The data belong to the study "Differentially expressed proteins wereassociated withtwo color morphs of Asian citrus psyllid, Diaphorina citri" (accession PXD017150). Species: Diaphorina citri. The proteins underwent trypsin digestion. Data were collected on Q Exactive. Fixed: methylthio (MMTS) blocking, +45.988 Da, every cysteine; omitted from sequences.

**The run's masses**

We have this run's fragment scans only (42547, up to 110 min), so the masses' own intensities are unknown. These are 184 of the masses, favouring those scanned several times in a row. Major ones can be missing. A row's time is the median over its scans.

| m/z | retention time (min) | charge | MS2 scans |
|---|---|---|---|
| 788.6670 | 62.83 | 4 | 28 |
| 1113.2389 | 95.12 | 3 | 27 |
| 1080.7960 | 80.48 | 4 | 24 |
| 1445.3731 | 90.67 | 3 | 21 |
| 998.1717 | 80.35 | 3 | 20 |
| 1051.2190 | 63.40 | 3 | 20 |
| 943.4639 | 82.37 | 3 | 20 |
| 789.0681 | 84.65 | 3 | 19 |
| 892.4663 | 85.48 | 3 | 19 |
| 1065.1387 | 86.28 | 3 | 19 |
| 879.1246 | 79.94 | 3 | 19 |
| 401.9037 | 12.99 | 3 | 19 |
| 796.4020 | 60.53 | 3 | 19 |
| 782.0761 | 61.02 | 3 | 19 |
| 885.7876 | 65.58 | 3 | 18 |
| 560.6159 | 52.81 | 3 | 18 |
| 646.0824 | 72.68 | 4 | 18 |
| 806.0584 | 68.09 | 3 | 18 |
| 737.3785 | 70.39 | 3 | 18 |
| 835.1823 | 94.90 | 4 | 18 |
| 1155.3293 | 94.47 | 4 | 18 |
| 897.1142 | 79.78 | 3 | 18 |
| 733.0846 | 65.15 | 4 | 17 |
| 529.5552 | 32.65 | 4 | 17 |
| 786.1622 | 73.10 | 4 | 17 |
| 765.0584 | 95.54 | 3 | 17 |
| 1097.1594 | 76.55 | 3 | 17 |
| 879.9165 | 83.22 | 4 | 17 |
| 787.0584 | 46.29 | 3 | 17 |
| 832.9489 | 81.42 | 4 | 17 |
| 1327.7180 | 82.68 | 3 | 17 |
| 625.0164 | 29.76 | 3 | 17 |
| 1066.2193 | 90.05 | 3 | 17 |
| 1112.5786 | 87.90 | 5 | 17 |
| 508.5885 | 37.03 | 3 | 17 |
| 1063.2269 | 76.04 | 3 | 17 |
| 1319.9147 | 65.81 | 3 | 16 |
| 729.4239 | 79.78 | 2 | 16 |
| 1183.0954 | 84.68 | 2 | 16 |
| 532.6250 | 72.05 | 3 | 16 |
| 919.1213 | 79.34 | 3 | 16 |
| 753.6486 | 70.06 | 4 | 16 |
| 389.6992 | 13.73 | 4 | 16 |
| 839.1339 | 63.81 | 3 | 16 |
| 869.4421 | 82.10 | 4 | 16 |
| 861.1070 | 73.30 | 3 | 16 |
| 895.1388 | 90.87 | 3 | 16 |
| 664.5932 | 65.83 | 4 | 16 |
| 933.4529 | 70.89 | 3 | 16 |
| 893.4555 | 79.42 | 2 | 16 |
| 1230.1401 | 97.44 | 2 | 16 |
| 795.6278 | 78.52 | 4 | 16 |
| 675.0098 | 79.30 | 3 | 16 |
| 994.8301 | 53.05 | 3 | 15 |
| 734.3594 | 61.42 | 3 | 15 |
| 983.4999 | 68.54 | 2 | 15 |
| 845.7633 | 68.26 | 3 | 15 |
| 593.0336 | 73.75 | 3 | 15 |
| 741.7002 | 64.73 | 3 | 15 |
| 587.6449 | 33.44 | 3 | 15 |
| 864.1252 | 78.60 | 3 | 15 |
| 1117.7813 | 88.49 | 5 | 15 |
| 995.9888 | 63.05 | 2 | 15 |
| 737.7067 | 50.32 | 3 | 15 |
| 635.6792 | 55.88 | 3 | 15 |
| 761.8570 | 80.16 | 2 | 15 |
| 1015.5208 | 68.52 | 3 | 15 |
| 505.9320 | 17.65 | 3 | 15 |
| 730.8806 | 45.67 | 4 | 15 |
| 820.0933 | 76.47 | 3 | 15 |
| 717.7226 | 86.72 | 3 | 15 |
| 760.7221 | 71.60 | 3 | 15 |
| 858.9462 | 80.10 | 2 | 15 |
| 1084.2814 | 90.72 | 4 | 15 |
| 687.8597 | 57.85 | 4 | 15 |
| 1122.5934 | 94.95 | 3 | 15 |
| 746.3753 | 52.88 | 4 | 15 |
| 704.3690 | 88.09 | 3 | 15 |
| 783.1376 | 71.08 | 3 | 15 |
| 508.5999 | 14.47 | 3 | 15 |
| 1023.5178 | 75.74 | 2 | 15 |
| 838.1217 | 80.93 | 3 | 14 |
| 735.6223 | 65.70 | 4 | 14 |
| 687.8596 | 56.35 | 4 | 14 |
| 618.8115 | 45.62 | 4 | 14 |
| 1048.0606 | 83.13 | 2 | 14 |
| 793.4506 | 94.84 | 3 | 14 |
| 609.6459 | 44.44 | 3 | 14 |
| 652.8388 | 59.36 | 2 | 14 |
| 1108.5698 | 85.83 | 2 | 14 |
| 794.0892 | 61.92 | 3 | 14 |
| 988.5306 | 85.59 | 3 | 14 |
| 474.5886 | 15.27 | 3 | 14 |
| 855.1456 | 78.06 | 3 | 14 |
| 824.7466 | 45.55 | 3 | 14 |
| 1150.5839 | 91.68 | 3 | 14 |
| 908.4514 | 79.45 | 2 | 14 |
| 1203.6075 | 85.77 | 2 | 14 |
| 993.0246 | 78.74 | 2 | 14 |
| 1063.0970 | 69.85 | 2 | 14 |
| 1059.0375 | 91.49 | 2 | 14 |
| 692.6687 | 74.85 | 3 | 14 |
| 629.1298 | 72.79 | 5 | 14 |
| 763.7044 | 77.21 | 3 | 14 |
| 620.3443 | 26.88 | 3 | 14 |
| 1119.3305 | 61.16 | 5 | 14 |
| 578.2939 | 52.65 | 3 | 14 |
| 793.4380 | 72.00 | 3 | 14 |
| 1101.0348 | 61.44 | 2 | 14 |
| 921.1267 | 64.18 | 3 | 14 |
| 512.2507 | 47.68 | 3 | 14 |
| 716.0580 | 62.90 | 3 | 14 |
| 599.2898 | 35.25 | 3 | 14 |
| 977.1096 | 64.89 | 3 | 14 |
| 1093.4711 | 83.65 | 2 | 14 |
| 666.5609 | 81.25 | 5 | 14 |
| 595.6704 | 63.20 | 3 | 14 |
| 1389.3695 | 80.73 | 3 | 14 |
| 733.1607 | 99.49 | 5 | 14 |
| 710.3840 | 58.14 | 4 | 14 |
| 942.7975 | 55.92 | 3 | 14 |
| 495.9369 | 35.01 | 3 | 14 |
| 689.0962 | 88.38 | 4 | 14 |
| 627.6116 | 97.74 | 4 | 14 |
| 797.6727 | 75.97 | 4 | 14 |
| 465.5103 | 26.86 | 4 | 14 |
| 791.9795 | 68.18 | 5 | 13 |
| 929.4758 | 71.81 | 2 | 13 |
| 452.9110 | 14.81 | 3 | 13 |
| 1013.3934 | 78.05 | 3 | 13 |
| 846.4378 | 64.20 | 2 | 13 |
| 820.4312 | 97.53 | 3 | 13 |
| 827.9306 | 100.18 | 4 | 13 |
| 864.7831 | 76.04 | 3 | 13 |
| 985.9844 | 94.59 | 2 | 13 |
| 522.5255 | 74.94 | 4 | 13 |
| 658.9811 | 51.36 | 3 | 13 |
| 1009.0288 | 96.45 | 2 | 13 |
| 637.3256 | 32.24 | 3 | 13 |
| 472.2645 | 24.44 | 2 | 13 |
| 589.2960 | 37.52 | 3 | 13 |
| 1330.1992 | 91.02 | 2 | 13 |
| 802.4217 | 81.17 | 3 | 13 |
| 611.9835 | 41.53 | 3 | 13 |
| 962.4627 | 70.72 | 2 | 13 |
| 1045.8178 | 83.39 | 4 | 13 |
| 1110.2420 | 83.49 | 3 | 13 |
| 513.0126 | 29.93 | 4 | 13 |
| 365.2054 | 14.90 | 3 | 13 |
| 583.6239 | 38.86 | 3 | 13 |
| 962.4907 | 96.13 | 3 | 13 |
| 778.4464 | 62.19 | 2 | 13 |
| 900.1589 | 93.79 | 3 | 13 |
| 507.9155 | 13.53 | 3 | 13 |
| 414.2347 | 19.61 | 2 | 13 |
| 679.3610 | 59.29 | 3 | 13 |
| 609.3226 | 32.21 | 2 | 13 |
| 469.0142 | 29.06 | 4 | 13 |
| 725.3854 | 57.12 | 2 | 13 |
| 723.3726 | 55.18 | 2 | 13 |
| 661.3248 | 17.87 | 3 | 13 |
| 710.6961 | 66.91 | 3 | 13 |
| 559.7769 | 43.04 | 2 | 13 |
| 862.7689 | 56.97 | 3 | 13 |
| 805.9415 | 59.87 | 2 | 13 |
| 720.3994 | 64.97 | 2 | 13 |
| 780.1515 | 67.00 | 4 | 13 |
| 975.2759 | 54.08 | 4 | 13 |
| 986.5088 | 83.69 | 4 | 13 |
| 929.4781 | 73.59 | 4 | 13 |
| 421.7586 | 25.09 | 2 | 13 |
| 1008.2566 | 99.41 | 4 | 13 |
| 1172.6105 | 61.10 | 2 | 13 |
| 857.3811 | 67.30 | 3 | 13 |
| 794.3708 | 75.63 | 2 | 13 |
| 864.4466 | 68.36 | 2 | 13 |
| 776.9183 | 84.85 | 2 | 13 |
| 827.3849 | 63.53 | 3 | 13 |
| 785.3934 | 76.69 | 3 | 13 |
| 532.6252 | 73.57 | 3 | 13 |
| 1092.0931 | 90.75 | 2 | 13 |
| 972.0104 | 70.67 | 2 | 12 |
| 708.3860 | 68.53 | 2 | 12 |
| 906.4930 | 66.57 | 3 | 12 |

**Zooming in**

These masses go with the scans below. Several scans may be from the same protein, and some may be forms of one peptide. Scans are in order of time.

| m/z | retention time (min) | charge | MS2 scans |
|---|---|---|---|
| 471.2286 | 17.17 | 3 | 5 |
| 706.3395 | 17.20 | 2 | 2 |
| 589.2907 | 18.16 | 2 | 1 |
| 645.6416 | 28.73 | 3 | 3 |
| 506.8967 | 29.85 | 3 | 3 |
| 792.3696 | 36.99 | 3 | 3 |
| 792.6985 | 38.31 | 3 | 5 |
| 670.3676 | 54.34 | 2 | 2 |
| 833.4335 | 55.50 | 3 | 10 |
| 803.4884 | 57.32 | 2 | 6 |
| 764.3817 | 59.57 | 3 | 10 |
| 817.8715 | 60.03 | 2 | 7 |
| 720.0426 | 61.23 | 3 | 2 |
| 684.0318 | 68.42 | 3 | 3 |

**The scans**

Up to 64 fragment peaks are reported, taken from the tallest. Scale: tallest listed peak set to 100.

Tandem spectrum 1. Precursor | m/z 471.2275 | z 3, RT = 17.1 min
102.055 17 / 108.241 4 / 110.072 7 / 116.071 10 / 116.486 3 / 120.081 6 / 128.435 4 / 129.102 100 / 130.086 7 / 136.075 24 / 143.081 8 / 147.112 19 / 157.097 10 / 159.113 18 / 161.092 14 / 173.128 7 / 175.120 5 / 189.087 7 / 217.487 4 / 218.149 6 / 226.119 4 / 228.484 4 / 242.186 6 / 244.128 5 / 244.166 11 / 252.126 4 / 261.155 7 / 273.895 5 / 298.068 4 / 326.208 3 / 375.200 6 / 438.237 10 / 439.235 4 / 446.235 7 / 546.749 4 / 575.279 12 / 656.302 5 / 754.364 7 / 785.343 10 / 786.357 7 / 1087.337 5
Interpretation: TSLKDYEEANNK (secure, 99%)
Protein: Glutathione S-transferase 1-like (LOC103510182, A0A3Q0IV14)
Identified fragments: y1-H2O at 129.102, imm(Y) at 136.075, y1 at 147.112, imm(E) at 102.055, a2 at 161.092, y5 at 575.279, y1-NH3 at 130.086, y2 at 261.155, y4 at 446.235, b2 at 189.087, y3 at 375.200, y2-NH3 at 244.128, y9-H2O++ at 546.749

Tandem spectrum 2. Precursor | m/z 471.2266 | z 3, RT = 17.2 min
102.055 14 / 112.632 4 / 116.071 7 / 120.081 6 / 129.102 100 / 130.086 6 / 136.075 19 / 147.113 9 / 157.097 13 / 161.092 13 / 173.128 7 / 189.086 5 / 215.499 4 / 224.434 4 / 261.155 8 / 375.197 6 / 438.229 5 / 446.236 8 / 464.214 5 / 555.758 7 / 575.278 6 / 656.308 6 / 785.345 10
The same precursor as scan 1 and at about the same time. Shared peaks include that scan's b2, y1, y2, y3, y4 and y5.
Interpretation: TSLKDYEEANNK (secure, 99%)
Protein: Glutathione S-transferase 1-like (LOC103510182, A0A3Q0IV14)
Identified fragments: y1-H2O at 129.102, imm(Y) at 136.075, imm(E) at 102.055, a2 at 161.092, y1 at 147.113, y2 at 261.155, y4 at 446.236, y9++ at 555.758, y5 at 575.278, y1-NH3 at 130.086, y3 at 375.197, b2 at 189.086

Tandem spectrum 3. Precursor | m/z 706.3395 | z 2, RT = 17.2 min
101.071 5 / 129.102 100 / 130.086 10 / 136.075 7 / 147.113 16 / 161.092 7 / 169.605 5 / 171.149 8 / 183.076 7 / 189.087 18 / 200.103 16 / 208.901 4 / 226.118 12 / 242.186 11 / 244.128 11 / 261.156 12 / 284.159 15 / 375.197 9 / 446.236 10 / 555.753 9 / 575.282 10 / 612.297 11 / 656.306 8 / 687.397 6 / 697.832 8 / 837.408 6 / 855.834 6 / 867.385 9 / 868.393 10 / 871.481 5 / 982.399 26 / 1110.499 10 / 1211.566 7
The same neutral mass as scan 1, at another charge and at about the same time. Recurring here: that scan's b2, y1, y2, y3, y4 and y5.
Interpretation: TSLKDYEEANNK (secure, 99%)
Protein: Glutathione S-transferase 1-like (LOC103510182, A0A3Q0IV14)
Identified fragments: y1-H2O at 129.102, y8 at 982.399, b2 at 189.087, y1 at 147.113, b3-H2O at 284.159, y2 at 261.156, y10++ at 612.297, y2-NH3 at 244.128, internal LK at 242.186, y4 at 446.236, y1-NH3 at 130.086, y9 at 1110.499, y5 at 575.282, y7 isotope at 868.393, y3 at 375.197, y9++ at 555.753, y7 at 867.385, parent-NH3++ at 697.832, a2 at 161.092, imm(Y) at 136.075, b7 at 837.408

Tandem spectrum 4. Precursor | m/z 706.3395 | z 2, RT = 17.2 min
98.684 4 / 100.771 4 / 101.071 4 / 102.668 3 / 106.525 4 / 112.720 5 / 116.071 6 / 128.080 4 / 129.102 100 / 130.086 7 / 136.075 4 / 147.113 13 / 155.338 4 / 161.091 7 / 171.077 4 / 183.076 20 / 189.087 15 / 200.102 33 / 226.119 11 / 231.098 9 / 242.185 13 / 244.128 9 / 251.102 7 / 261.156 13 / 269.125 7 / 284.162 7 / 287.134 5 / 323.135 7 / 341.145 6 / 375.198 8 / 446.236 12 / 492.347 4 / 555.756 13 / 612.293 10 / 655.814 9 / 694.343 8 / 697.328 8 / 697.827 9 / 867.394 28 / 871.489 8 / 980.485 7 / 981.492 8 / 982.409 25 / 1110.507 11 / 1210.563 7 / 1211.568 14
The same precursor as scan 3 and at about the same time. Shared peaks include that scan's y1, y2, y3, y4, y8, y9, y9++ and y10++.
Interpretation: TSLKDYEEANNK (secure, 99%)
Protein: Glutathione S-transferase 1-like (LOC103510182, A0A3Q0IV14)
Identified fragments: y1-H2O at 129.102, y8 at 982.409, b2 at 189.087, y2 at 261.156, internal LK at 242.185, y1 at 147.113, y9++ at 555.756, y4 at 446.236, y9 at 1110.507, y10++ at 612.293, y11++ at 655.814, y2-NH3 at 244.128, parent-NH3++ at 697.827, y3 at 375.198, parent-H2O++ at 697.328, a2 at 161.091, b3-H2O at 284.162, y1-NH3 at 130.086, imm(Y) at 136.075, b2-H2O at 171.077

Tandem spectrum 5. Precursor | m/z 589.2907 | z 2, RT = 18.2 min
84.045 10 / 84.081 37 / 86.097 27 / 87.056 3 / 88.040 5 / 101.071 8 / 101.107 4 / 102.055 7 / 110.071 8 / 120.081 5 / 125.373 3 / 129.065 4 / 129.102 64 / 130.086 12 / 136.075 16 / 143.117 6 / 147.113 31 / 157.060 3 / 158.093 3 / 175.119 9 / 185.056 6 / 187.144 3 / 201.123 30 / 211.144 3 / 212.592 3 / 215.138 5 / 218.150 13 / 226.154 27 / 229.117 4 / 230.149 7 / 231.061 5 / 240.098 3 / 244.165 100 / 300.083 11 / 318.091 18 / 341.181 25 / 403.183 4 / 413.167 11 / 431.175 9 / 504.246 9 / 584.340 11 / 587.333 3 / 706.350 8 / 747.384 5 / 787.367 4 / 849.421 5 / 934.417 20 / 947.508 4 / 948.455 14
Interpretation: DDSLYPKDPK (secure, 99%)
Protein: Glutathione S-transferase 1-like (LOC103510182, A0A3Q0IV14)
Identified fragments: y2 at 244.165, y1-H2O at 129.102, imm(K-NH3) at 84.081, y1 at 147.113, internal SL at 201.123, imm(L/I) at 86.097, y2-H2O at 226.154, y3-H2O at 341.181, b8 at 934.417, b3 at 318.091, imm(Y) at 136.075, y1-NH3 at 130.086, y5 at 584.340, b3-H2O at 300.083, b4-H2O at 413.167, internal YPKD at 504.246, b4 at 431.175, b2 at 231.061, a1 at 88.040, imm(K) at 101.107, a4 at 403.183, y8 at 947.508

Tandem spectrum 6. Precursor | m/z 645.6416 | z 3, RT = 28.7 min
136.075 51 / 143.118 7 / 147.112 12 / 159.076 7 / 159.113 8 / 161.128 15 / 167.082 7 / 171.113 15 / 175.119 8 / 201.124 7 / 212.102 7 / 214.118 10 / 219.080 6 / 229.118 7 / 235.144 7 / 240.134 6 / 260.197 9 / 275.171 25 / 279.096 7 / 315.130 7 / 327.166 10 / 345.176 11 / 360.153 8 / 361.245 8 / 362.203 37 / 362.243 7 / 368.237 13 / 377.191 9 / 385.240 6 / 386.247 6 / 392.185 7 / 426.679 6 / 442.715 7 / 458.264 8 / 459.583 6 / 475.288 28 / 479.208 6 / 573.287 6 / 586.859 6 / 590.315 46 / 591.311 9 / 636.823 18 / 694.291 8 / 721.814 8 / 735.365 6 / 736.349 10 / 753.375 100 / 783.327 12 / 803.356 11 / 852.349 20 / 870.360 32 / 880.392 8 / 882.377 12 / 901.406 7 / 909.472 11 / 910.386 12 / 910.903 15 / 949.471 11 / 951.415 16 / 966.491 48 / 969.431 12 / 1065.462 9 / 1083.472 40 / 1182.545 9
Interpretation: none found

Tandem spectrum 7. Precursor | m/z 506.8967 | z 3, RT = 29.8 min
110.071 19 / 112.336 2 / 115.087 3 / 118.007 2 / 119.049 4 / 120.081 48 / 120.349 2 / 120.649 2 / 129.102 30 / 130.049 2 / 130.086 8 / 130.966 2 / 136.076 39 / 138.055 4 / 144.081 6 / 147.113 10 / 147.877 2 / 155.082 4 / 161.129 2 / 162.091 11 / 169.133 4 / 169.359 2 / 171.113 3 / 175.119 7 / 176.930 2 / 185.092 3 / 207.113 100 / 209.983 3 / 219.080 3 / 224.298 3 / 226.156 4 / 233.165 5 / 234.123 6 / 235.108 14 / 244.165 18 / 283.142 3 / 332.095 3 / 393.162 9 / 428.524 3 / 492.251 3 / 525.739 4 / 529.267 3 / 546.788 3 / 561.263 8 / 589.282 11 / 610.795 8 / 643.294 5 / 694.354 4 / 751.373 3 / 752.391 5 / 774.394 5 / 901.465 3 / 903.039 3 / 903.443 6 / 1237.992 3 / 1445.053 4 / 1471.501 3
Interpretation: none found

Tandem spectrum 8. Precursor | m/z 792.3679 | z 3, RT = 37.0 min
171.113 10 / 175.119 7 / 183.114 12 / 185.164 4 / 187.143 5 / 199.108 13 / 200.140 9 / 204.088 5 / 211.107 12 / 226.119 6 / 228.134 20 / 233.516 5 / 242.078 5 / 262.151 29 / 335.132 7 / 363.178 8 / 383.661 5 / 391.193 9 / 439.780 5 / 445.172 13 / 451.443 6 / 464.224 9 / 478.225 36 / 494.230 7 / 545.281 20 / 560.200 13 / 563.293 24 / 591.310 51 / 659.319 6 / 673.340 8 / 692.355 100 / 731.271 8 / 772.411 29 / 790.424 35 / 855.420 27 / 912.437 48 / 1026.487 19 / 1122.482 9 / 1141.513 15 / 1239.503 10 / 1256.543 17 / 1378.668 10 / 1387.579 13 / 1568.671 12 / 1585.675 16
Interpretation: LNPQHTVPTMDDNGYTLSESR (secure, 99%)
Protein: Glutathione S-transferase 1-like (LOC103510182, A0A3Q0IV14)
Identified fragments: y6 at 692.355, y5 at 591.310, y8 at 912.437, y4 at 478.225, b7 at 790.424, b7-H2O at 772.411, y2 at 262.151, y7 at 855.420, internal PQHTV at 563.293, b2 at 228.134, y9 at 1026.487, y11 at 1256.543, y14 at 1585.675, y10 at 1141.513, internal PTMD at 445.172, internal PTMDD at 560.200, y12 at 1387.579, internal PT at 199.108, y14-NH3 at 1568.671, b2-NH3 at 211.107, internal PT-CO at 171.113, y11-NH3 at 1239.503, y3 at 391.193, internal PQHT at 464.224, a2 at 200.140, internal PQH at 363.178, b6-H2O at 673.340, y1 at 175.119, internal NGY at 335.132, internal PQ at 226.119

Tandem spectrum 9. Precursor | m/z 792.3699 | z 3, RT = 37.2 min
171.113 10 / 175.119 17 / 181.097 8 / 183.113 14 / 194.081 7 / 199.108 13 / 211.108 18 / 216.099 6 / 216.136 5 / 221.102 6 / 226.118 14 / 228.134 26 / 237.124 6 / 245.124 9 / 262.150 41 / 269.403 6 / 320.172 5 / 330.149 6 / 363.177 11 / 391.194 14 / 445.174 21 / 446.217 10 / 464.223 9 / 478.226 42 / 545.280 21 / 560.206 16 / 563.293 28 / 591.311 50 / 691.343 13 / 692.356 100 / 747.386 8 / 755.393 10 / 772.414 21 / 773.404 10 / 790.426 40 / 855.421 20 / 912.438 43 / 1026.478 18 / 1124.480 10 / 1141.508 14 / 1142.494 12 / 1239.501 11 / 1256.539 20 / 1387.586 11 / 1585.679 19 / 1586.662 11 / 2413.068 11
The same precursor as scan 8 and at about the same time. Shared peaks include that scan's y6, y7, y8, y9, y10, y11, y12 and y14.
Interpretation: LNPQHTVPTMDDNGYTLSESR (secure, 99%)
Protein: Glutathione S-transferase 1-like (LOC103510182, A0A3Q0IV14)
Identified fragments: y6 at 692.356, y5 at 591.311, y8 at 912.438, y4 at 478.226, y2 at 262.150, b7 at 790.426, internal PQHTV at 563.293, b2 at 228.134, internal PTMD at 445.174, b7-H2O at 772.414, y7 at 855.421, y11 at 1256.539, y14 at 1585.679, b2-NH3 at 211.108, y9 at 1026.478, y1 at 175.119, internal PTMDD at 560.206, y3 at 391.194, internal PQ at 226.118, y10 at 1141.508, b6 at 691.343, internal PT at 199.108, internal PQH at 363.177, y11-NH3 at 1239.501, y12 at 1387.586, b7-NH3 at 773.404, internal PT-CO at 171.113, y10-NH3 at 1124.480, internal PQHT at 464.223, y2-NH3 at 245.124, internal PT-H2O at 181.097, internal PTM at 330.149

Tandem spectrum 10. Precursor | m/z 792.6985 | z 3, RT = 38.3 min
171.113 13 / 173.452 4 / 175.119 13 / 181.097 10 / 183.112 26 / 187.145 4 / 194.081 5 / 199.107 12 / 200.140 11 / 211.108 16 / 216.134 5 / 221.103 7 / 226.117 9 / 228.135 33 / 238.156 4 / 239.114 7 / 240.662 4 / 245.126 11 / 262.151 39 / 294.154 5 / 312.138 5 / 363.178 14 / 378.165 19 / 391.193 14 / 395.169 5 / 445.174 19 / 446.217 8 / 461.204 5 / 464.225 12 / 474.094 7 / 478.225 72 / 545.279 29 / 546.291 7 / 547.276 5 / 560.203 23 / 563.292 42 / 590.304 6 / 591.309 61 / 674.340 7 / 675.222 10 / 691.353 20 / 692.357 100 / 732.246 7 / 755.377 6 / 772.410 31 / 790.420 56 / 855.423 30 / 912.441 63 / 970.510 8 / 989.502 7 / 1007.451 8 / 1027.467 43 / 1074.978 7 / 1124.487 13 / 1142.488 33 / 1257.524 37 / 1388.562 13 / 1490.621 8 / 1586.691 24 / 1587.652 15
Against scan 9, this peptide measures about 0.99 Da heavier. The peaks in common include that scan's y1, y2, y3, y4, y5, y6, y7 and y8. Moved by the same mass: that scan's y9 to 1027.467, y10 to 1142.488, y11 to 1257.524, y12 to 1388.562.
Interpretation: LNPQHTVPTMDDN[+0.9840]GYTLSESR (secure, 99%)
Protein: Glutathione S-transferase 1-like (LOC103510182, A0A3Q0IV14)
Identified fragments: y6 at 692.357, y4 at 478.225, y8 at 912.441, y5 at 591.309, b7 at 790.420, y9 at 1027.467, internal PQHTV at 563.292, y2 at 262.151, y11 at 1257.524, y10 at 1142.488, b2 at 228.135, b7-H2O at 772.410, y7 at 855.423, internal PTMDD at 560.203, b6 at 691.353, internal PTMD at 445.174, b2-NH3 at 211.108, internal PQH at 363.178, y3 at 391.193, y12 at 1388.562, y10-H2O at 1124.487, internal PT-CO at 171.113, y1 at 175.119, internal PQHT at 464.225, internal PT at 199.107, y2-NH3 at 245.126, a2 at 200.140, internal PT-H2O at 181.097, internal PQ at 226.117, b9-H2O at 970.510, y19++ at 1074.978, internal HT at 239.114, y6-H2O at 674.340, internal HT-H2O at 221.103, b5 at 590.304, y4-NH3 at 461.204

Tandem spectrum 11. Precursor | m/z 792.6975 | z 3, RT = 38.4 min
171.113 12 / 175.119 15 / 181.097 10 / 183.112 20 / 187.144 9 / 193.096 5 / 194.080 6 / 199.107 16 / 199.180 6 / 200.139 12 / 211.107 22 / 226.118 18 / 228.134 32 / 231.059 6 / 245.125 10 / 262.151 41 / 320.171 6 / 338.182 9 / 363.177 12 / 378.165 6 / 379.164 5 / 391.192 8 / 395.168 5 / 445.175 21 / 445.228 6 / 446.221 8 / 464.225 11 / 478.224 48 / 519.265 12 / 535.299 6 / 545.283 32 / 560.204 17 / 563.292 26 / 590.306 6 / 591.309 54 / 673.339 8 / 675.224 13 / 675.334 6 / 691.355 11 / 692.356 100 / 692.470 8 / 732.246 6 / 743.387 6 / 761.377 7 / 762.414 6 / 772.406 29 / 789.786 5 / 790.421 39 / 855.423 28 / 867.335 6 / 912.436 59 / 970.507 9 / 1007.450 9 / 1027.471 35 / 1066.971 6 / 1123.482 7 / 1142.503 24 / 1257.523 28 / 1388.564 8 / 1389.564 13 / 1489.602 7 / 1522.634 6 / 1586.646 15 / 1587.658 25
The same precursor as scan 10 and at about the same time. Recurring here: scan 10's y5, y6, y7, y8, y9, y10, y11 and y12.
Interpretation: LNPQHTVPTMDDN[+0.9840]GYTLSESR (secure, 99%)
Protein: Glutathione S-transferase 1-like (LOC103510182, A0A3Q0IV14)
Identified fragments: y6 at 692.356, y8 at 912.436, y5 at 591.309, y4 at 478.224, y2 at 262.151, b7 at 790.421, y9 at 1027.471, b2 at 228.134, b7-H2O at 772.406, y11 at 1257.523, y7 at 855.423, internal PQHTV at 563.292, y14 isotope at 1587.658, y10 at 1142.503, b2-NH3 at 211.107, internal PTMD at 445.175, internal PQ at 226.118, internal PTMDD at 560.204, internal PT at 199.107, y1 at 175.119, y14 at 1586.646, y12 isotope at 1389.564, internal PTMDDN[+0.9840] at 675.224, internal PT-CO at 171.113, internal PQH at 363.177, a2 at 200.139, b6 at 691.355, internal PQHT at 464.225, internal PT-H2O at 181.097, y2-NH3 at 245.125, b9-H2O at 970.507, internal HTV at 338.182, y3 at 391.192, b6-H2O at 673.339, y12 at 1388.564, y20-NH3++ at 1123.482, y13 at 1489.602, internal HTV-H2O at 320.171, y6-NH3 at 675.334, internal DD at 231.059, b5 at 590.306

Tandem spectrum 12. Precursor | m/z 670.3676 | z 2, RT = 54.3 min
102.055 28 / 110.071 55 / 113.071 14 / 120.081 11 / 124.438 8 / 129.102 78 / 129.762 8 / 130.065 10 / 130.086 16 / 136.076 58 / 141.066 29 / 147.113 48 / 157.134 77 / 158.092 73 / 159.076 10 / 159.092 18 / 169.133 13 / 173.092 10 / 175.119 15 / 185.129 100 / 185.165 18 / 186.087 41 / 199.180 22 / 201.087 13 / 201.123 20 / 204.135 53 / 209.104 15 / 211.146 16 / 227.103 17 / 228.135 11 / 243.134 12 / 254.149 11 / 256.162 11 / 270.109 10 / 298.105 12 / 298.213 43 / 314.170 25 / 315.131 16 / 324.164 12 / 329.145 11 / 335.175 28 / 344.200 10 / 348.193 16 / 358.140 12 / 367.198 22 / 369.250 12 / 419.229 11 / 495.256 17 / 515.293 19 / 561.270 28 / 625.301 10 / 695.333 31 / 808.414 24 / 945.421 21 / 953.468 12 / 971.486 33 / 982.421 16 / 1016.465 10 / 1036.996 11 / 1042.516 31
Interpretation: AIIAYLAEQYGK (secure, 99%)
Protein: Glutathione S-transferase 1-like (LOC103510182, A0A3Q0IV14)
Identified fragments: b2 at 185.129, y1-H2O at 129.102, a2 at 157.134, imm(Y) at 136.076, y2 at 204.135, y1 at 147.113, b3 at 298.213, y8 at 971.486, y9 at 1042.516, y6 at 695.333, imm(E) at 102.055, internal LAE at 314.170, y7 at 808.414, y3 at 367.198, y4 at 495.256, internal IAY at 348.193, y1-NH3 at 130.086, b4 at 369.250, y8-H2O at 953.468, internal AYLA at 419.229, internal AEQ at 329.145
Likely interfering peptide: NAESAIEALKEYEPEMGK, 3+, precursor 670.32. Ions: b2 at 186.087, b3 at 315.131, y3 at 335.175, y5 at 561.270, y8 at 982.421

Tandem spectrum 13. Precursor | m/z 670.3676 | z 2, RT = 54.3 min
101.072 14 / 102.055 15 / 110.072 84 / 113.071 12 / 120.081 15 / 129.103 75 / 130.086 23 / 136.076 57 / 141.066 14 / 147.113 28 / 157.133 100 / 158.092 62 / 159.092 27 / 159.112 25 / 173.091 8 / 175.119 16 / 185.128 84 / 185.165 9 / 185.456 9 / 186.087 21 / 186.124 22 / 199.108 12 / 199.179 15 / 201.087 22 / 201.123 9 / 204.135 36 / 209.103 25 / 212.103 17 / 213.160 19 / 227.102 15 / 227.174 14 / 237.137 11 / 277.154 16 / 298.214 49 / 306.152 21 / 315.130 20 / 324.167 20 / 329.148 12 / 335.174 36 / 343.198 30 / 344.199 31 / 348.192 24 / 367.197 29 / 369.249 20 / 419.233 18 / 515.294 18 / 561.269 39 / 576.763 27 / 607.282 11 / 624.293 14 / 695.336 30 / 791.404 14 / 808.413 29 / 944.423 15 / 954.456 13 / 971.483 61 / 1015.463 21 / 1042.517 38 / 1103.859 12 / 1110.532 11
Same precursor as scan 12 and at about the same time. Recurring here: scan 12's b4, y1, y2, y3, y6, y7, y8 and y9.
Interpretation: AIIAYLAEQYGK (secure, 99%)
Protein: Glutathione S-transferase 1-like (LOC103510182, A0A3Q0IV14)
Identified fragments: a2 at 157.133, b2 at 185.128, y1-H2O at 129.103, y8 at 971.483, imm(Y) at 136.076, b3 at 298.214, y9 at 1042.517, y2 at 204.135, y6 at 695.336, y7 at 808.413, y3 at 367.197, y1 at 147.113, internal IAY at 348.192, y1-NH3 at 130.086, y2-H2O at 186.124, b4 at 369.249, imm(E) at 102.055, y5 at 624.293, imm(Q) at 101.072, y8-NH3 at 954.456

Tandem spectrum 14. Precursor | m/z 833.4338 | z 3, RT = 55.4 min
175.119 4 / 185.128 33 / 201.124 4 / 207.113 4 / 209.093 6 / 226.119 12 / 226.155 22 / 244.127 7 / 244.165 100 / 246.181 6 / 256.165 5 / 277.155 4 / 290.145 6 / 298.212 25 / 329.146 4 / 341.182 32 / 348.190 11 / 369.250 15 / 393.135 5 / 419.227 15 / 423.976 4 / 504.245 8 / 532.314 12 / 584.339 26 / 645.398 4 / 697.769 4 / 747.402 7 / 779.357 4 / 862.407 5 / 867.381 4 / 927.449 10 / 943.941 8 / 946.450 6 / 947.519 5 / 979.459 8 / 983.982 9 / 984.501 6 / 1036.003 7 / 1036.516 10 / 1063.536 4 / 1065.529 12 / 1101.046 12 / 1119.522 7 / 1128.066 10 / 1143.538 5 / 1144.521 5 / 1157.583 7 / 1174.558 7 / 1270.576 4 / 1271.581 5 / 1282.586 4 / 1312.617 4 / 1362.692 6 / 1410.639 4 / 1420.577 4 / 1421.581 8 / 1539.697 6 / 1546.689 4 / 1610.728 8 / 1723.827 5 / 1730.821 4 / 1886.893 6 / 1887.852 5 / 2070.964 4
Against scan 12, the neutral mass is about 1158.56 Da heavier. The peaks in common include scan 12's b2, b3 and b4. Moved by the same mass: that scan's y2 to 1362.692 (y12 here).
Interpretation: AIIAYLAEQYGKDDSLYPKDPK (probable, 90%)
Protein: Glutathione S-transferase 1-like (LOC103510182, A0A3Q0IV14)
Identified fragments: y2 at 244.165, b2 at 185.128, y3-H2O at 341.182, y5 at 584.339, b3 at 298.212, y2-H2O at 226.155, b4 at 369.250, internal AYLA at 419.227, b5 at 532.314, y19++ at 1101.046, y18++ at 1065.529, internal IAY at 348.190, y16++ at 927.449, b20++ at 1128.066, y17++ at 983.982, internal YPKD at 504.245, y20++ at 1157.583, internal KD at 244.127, y6 at 747.402, y12 at 1362.692, y8 at 947.519, internal AEQ at 329.146, internal YL at 277.155, b6 at 645.398, internal SL at 201.124

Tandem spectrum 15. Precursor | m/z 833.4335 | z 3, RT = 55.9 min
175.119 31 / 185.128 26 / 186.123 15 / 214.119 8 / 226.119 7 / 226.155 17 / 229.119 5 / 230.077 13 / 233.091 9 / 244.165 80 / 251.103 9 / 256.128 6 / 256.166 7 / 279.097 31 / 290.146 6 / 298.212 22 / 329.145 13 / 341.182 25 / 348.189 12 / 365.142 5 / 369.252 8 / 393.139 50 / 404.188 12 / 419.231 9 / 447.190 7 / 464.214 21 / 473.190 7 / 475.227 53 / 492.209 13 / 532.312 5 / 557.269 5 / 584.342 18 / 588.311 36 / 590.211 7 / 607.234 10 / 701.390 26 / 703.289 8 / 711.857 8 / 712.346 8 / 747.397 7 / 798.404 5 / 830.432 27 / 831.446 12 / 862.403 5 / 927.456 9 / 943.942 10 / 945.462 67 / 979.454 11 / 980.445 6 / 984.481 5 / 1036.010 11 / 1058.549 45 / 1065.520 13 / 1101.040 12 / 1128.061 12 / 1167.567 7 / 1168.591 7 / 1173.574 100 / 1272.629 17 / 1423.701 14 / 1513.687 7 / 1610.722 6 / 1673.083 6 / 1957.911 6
The same precursor as scan 14. The peaks in common include that scan's b5, b20++, y2, y5, y6, y16++, y18++ and y19++.
Interpretation: AIIAYLAEQYGKDDSLYPKDPK (probable, 90%)
Protein: Glutathione S-transferase 1-like (LOC103510182, A0A3Q0IV14)
Identified fragments: y2 at 244.165, b2 at 185.128, y3-H2O at 341.182, b3 at 298.212, internal YGKD at 464.214, y5 at 584.342, y2-H2O at 226.155, internal AEQY at 492.209, y18++ at 1065.520, internal AEQ at 329.145, b20++ at 1128.061, internal IAY at 348.189, y19++ at 1101.040, internal AYLA at 419.231, y16++ at 927.456, b4 at 369.252, y6 at 747.397, b5 at 532.312

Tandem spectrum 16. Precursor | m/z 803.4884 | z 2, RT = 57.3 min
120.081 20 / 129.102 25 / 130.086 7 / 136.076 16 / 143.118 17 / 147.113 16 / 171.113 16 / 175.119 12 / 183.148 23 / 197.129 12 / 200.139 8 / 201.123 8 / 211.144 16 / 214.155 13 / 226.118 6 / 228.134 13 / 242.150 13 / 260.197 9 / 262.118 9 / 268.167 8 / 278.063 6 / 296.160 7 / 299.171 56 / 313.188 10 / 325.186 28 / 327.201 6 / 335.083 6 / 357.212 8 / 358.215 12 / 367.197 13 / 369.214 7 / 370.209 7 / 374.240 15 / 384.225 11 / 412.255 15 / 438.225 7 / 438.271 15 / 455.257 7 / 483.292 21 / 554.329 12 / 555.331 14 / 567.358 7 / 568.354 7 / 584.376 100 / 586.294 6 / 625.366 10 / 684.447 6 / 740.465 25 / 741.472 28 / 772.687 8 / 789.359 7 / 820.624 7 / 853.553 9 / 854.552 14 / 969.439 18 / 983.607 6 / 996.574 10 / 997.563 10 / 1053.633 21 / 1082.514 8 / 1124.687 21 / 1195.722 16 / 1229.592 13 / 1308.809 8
Interpretation: AVQLAAAQIGVPLNLK (secure, 99%)
Protein: Glutathione S-transferase 1-like (LOC103510182, A0A3Q0IV14)
Identified fragments: y5 at 584.376, b3 at 299.171, internal PLN at 325.186, y7 at 740.465, y1-H2O at 129.102, b5 at 483.292, a2 at 143.118, b2 at 171.113, y1 at 147.113, internal PLNL at 438.271, b4 at 412.255, y3 at 374.240, b6 at 554.329, internal QLAA at 384.225, internal QLA at 313.188, b7 at 625.366, y2 at 260.197, y8 at 853.553, y3-NH3 at 357.212, y1-NH3 at 130.086, internal AQIG at 370.209, internal LAAA at 327.201

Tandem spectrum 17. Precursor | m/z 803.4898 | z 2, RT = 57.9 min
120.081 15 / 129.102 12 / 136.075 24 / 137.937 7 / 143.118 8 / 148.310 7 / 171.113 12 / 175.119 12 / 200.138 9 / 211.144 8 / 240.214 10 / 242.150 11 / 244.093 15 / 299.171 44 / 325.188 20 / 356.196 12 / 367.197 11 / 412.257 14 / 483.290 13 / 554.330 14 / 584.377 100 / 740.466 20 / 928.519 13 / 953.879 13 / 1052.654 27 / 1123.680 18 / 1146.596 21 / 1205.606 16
The same precursor as scan 16. The peaks in common include that scan's b2, b3, b4, b5, b6, y5 and y7.
Interpretation: AVQLAAAQIGVPLNLK (probable, 90%)
Protein: Glutathione S-transferase 1-like (LOC103510182, A0A3Q0IV14)
Identified fragments: y5 at 584.377, b3 at 299.171, y10 at 1052.654, internal PLN at 325.188, y7 at 740.466, y11 at 1123.680, b6 at 554.330, b4 at 412.257, b5 at 483.290, y1-H2O at 129.102, b2 at 171.113, internal QL at 242.150, a2 at 143.118, internal PL at 211.144

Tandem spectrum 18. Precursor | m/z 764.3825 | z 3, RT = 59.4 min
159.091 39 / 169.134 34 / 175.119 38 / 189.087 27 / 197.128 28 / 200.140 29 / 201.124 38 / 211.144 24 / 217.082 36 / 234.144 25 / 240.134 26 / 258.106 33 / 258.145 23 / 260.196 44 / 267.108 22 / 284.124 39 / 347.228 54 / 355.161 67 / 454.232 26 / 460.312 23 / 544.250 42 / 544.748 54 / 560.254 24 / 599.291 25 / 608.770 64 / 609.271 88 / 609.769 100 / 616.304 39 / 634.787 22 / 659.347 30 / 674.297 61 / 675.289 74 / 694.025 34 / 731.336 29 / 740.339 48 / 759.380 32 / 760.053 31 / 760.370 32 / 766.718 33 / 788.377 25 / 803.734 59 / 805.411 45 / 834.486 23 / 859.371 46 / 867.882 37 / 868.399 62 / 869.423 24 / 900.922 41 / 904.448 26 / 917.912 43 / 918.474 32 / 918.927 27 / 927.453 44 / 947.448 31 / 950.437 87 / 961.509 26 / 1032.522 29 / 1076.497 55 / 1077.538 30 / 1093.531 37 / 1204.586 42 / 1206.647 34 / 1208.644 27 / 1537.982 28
Interpretation: unknown

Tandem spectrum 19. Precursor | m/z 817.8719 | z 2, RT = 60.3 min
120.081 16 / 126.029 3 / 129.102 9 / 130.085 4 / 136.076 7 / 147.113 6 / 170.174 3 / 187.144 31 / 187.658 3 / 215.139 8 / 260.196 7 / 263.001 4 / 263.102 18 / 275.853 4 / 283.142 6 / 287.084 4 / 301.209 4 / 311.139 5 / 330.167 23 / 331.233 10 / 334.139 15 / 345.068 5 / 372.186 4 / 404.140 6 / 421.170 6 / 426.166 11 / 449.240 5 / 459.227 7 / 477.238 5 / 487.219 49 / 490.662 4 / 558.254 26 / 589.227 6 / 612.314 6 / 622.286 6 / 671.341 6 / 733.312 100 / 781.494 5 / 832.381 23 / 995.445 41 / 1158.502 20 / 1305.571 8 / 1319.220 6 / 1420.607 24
Interpretation: TIDFYYVPGSAPCR (secure, 99%)
Protein: Glutathione S-transferase 1-like (LOC103510182, A0A3Q0IV14)
Identified fragments: y7 at 733.312, y9 at 995.445, a2 at 187.144, y12 at 1420.607, y8 at 832.381, b3 at 330.167, y10 at 1158.502, internal DF at 263.102, imm(F) at 120.081, internal DFY at 426.166, b2 at 215.139, y11 at 1305.571, imm(Y) at 136.076, b4-H2O at 459.227, y3-NH3 at 404.140, internal DFYY at 589.227, internal FY-CO at 283.142, b5-H2O at 622.286, y3 at 421.170, a4 at 449.240, b4 at 477.238, internal FY at 311.139

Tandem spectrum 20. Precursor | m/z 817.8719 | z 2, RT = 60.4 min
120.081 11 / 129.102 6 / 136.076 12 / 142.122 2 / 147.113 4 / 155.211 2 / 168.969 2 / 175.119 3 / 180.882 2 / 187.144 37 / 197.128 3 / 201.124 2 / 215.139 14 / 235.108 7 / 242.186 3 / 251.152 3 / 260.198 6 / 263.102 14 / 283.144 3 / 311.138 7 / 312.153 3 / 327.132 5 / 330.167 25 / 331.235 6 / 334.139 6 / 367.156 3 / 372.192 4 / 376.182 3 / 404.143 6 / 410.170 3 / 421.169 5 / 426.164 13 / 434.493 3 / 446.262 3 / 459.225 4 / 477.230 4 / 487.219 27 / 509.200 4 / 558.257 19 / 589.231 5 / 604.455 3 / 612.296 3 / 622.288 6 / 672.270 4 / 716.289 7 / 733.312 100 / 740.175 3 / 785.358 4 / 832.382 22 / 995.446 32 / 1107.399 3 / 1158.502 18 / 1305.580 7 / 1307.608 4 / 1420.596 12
Same precursor as scan 19 and at about the same time. Recurring here: that scan's b4, y3, y7, y8, y9, y10, y11 and y12.
Interpretation: TIDFYYVPGSAPCR (secure, 99%)
Protein: Glutathione S-transferase 1-like (LOC103510182, A0A3Q0IV14)
Identified fragments: y7 at 733.312, a2 at 187.144, y9 at 995.446, b3 at 330.167, y8 at 832.382, y10 at 1158.502, b2 at 215.139, internal DF at 263.102, internal DFY at 426.164, y12 at 1420.596, imm(Y) at 136.076, imm(F) at 120.081, y7-NH3 at 716.289, y11 at 1305.580, internal FY at 311.138, internal DF-CO at 235.108, y3-NH3 at 404.143, b5-H2O at 622.288, internal YY at 327.132, y3 at 421.169, internal DFYY at 589.231, b4 at 477.230, b4-H2O at 459.225, b6-H2O at 785.358, internal FY-CO at 283.144, y1 at 175.119, b3-H2O at 312.153, y7++ at 367.156, b2-H2O at 197.128

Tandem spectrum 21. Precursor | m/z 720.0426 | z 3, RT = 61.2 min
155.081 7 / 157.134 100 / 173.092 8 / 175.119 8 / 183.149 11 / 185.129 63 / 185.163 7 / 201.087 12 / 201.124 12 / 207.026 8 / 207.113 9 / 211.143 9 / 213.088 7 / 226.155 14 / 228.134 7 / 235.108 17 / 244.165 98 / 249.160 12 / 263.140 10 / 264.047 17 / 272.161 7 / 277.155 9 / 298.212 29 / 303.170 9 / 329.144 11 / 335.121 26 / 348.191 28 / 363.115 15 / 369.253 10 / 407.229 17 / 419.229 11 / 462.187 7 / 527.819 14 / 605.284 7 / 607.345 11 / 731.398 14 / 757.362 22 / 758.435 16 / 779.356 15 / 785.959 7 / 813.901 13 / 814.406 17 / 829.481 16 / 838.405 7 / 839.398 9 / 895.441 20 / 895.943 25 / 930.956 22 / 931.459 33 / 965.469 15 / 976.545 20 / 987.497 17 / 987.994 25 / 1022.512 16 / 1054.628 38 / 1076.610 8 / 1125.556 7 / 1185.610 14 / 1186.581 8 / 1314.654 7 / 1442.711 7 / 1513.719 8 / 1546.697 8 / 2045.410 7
Compared with scan 15, the neutral mass is about 340.17 Da lighter. Shared peaks include scan 15's b2, b3, b4 and y2. Moved by the same mass, divided by the ion's charge: that scan's y6 to 407.229 (y3 here), y16++ to 757.362 (y13++ here), y18++ to 895.441 (y15++ here), y19++ to 930.956 (y16++ here).
Interpretation: AIIAYLAEQYGKDDSLYPK (secure, 99%)
Protein: Glutathione S-transferase 1-like (LOC103510182, A0A3Q0IV14)
Identified fragments: a2 at 157.134, y2 at 244.165, b2 at 185.129, y16++ isotope at 931.459, b3 at 298.212, internal IAY at 348.191, y17++ isotope at 987.994, y15++ isotope at 895.943, y13++ at 757.362, y16++ at 930.956, y15++ at 895.441, internal AY at 235.108, y14++ isotope at 814.406, y17++ at 987.497, y3 at 407.229, y9 at 1022.512, y2-H2O at 226.155, y14++ at 813.901, internal AE at 201.087, internal YL-CO at 249.160, internal SL at 201.124, internal AEQ at 329.144, y5 at 607.345, internal AYLA at 419.229, b4 at 369.253, internal YL at 277.155, internal AY-CO at 207.113, y13 at 1513.719, internal AE-CO at 173.092
Likely interfering peptide: CGGVVFAAEQVLAK, 2+, precursor 719.37. Ions: b2 at 207.026, b3 at 264.047, b4 at 363.115, b5 at 462.187, y8 at 829.481, y9 at 976.545

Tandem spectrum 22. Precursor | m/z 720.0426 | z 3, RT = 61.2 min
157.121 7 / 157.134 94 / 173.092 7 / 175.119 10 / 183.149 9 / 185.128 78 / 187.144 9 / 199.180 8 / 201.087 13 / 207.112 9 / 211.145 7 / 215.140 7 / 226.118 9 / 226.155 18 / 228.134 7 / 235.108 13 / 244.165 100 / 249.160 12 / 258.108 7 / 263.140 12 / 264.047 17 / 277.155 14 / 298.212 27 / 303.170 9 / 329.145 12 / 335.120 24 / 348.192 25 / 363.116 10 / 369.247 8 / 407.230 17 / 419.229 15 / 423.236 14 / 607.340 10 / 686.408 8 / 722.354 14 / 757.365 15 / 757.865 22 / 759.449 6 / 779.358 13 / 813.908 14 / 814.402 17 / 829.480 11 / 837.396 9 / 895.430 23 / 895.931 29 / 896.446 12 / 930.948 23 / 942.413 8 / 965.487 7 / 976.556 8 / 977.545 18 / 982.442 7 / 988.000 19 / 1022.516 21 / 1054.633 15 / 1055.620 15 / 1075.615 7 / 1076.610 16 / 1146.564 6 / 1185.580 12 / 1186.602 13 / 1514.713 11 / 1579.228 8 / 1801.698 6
Same precursor as scan 21 and at about the same time. Recurring here: that scan's y2, y3, y5, y9, y13++, y14++, y15++ and y16++.
Interpretation: AIIAYLAEQYGKDDSLYPK (secure, 99%)
Protein: Glutathione S-transferase 1-like (LOC103510182, A0A3Q0IV14)
Identified fragments: y2 at 244.165, a2 at 157.134, b2 at 185.128, y15++ isotope at 895.931, b3 at 298.212, internal IAY at 348.192, y15++ at 895.430, y16++ at 930.948, y13++ isotope at 757.865, y9 at 1022.516, y2-H2O at 226.155, y3 at 407.230, internal AYLA at 419.229, y13++ at 757.365, internal YL at 277.155, y14++ at 813.908, internal AY at 235.108, internal AE at 201.087, internal AEQ at 329.145, internal YL-CO at 249.160, y10 at 1185.580, y5 at 607.340, y7 at 837.396, internal AY-CO at 207.112, b4 at 369.247, internal EQ at 258.108, y8 at 965.487, internal AE-CO at 173.092
Likely interfering peptide: CGGVVFAAEQVLAK, 2+, precursor 719.37. Ions: b3 at 264.047, b4 at 363.116, y8 at 829.480, y10 at 1075.615

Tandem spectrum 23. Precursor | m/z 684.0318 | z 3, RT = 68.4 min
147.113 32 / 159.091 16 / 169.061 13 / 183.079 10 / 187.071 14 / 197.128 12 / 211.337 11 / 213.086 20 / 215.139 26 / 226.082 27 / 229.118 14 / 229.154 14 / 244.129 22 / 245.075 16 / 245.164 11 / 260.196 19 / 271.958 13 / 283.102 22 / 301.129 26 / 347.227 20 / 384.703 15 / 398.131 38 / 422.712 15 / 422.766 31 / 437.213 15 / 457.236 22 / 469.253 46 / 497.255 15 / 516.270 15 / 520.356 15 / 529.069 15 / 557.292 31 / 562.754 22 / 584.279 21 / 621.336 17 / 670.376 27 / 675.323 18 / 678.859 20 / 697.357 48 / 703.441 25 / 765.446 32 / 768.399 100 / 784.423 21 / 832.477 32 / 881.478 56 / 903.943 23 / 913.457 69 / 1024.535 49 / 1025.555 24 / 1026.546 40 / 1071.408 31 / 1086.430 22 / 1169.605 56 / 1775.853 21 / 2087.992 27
Interpretation: no confident match

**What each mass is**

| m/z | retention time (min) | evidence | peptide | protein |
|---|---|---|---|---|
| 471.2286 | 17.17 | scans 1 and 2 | TSLKDYEEANNK | Glutathione S-transferase 1-like (A0A3Q0IV14) |
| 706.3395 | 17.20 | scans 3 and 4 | TSLKDYEEANNK | Glutathione S-transferase 1-like (A0A3Q0IV14) |
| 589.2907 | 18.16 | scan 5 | DDSLYPKDPK | Glutathione S-transferase 1-like (A0A3Q0IV14) |
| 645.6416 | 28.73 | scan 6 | unknown | - |
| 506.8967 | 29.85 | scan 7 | unknown | - |
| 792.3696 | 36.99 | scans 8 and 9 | LNPQHTVPTMDDNGYTLSESR | Glutathione S-transferase 1-like (A0A3Q0IV14) |
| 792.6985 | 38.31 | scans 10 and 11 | LNPQHTVPTMDDN[+0.9840]GYTLSESR | Glutathione S-transferase 1-like (A0A3Q0IV14) |
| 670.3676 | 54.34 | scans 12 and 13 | AIIAYLAEQYGK | Glutathione S-transferase 1-like (A0A3Q0IV14) |
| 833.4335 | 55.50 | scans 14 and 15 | AIIAYLAEQYGKDDSLYPKDPK | Glutathione S-transferase 1-like (A0A3Q0IV14) |
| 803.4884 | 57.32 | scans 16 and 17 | AVQLAAAQIGVPLNLK | Glutathione S-transferase 1-like (A0A3Q0IV14) |
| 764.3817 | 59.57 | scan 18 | unknown | - |
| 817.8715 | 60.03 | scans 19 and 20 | TIDFYYVPGSAPCR | Glutathione S-transferase 1-like (A0A3Q0IV14) |
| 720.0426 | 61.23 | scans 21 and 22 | AIIAYLAEQYGKDDSLYPK | Glutathione S-transferase 1-like (A0A3Q0IV14) |
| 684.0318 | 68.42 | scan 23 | unknown | - |

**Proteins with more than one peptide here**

- Scans 1, 2, 3, 4, 5, 8, 9, 10, 11, 12, 13, 14, 15, 16, 17, 19, 20, 21 and 22: 8 peptides of Glutathione S-transferase 1-like (LOC103510182, A0A3Q0IV14). These scans cover residues 2-31, 48-90 and 190-201 of its 216 residues.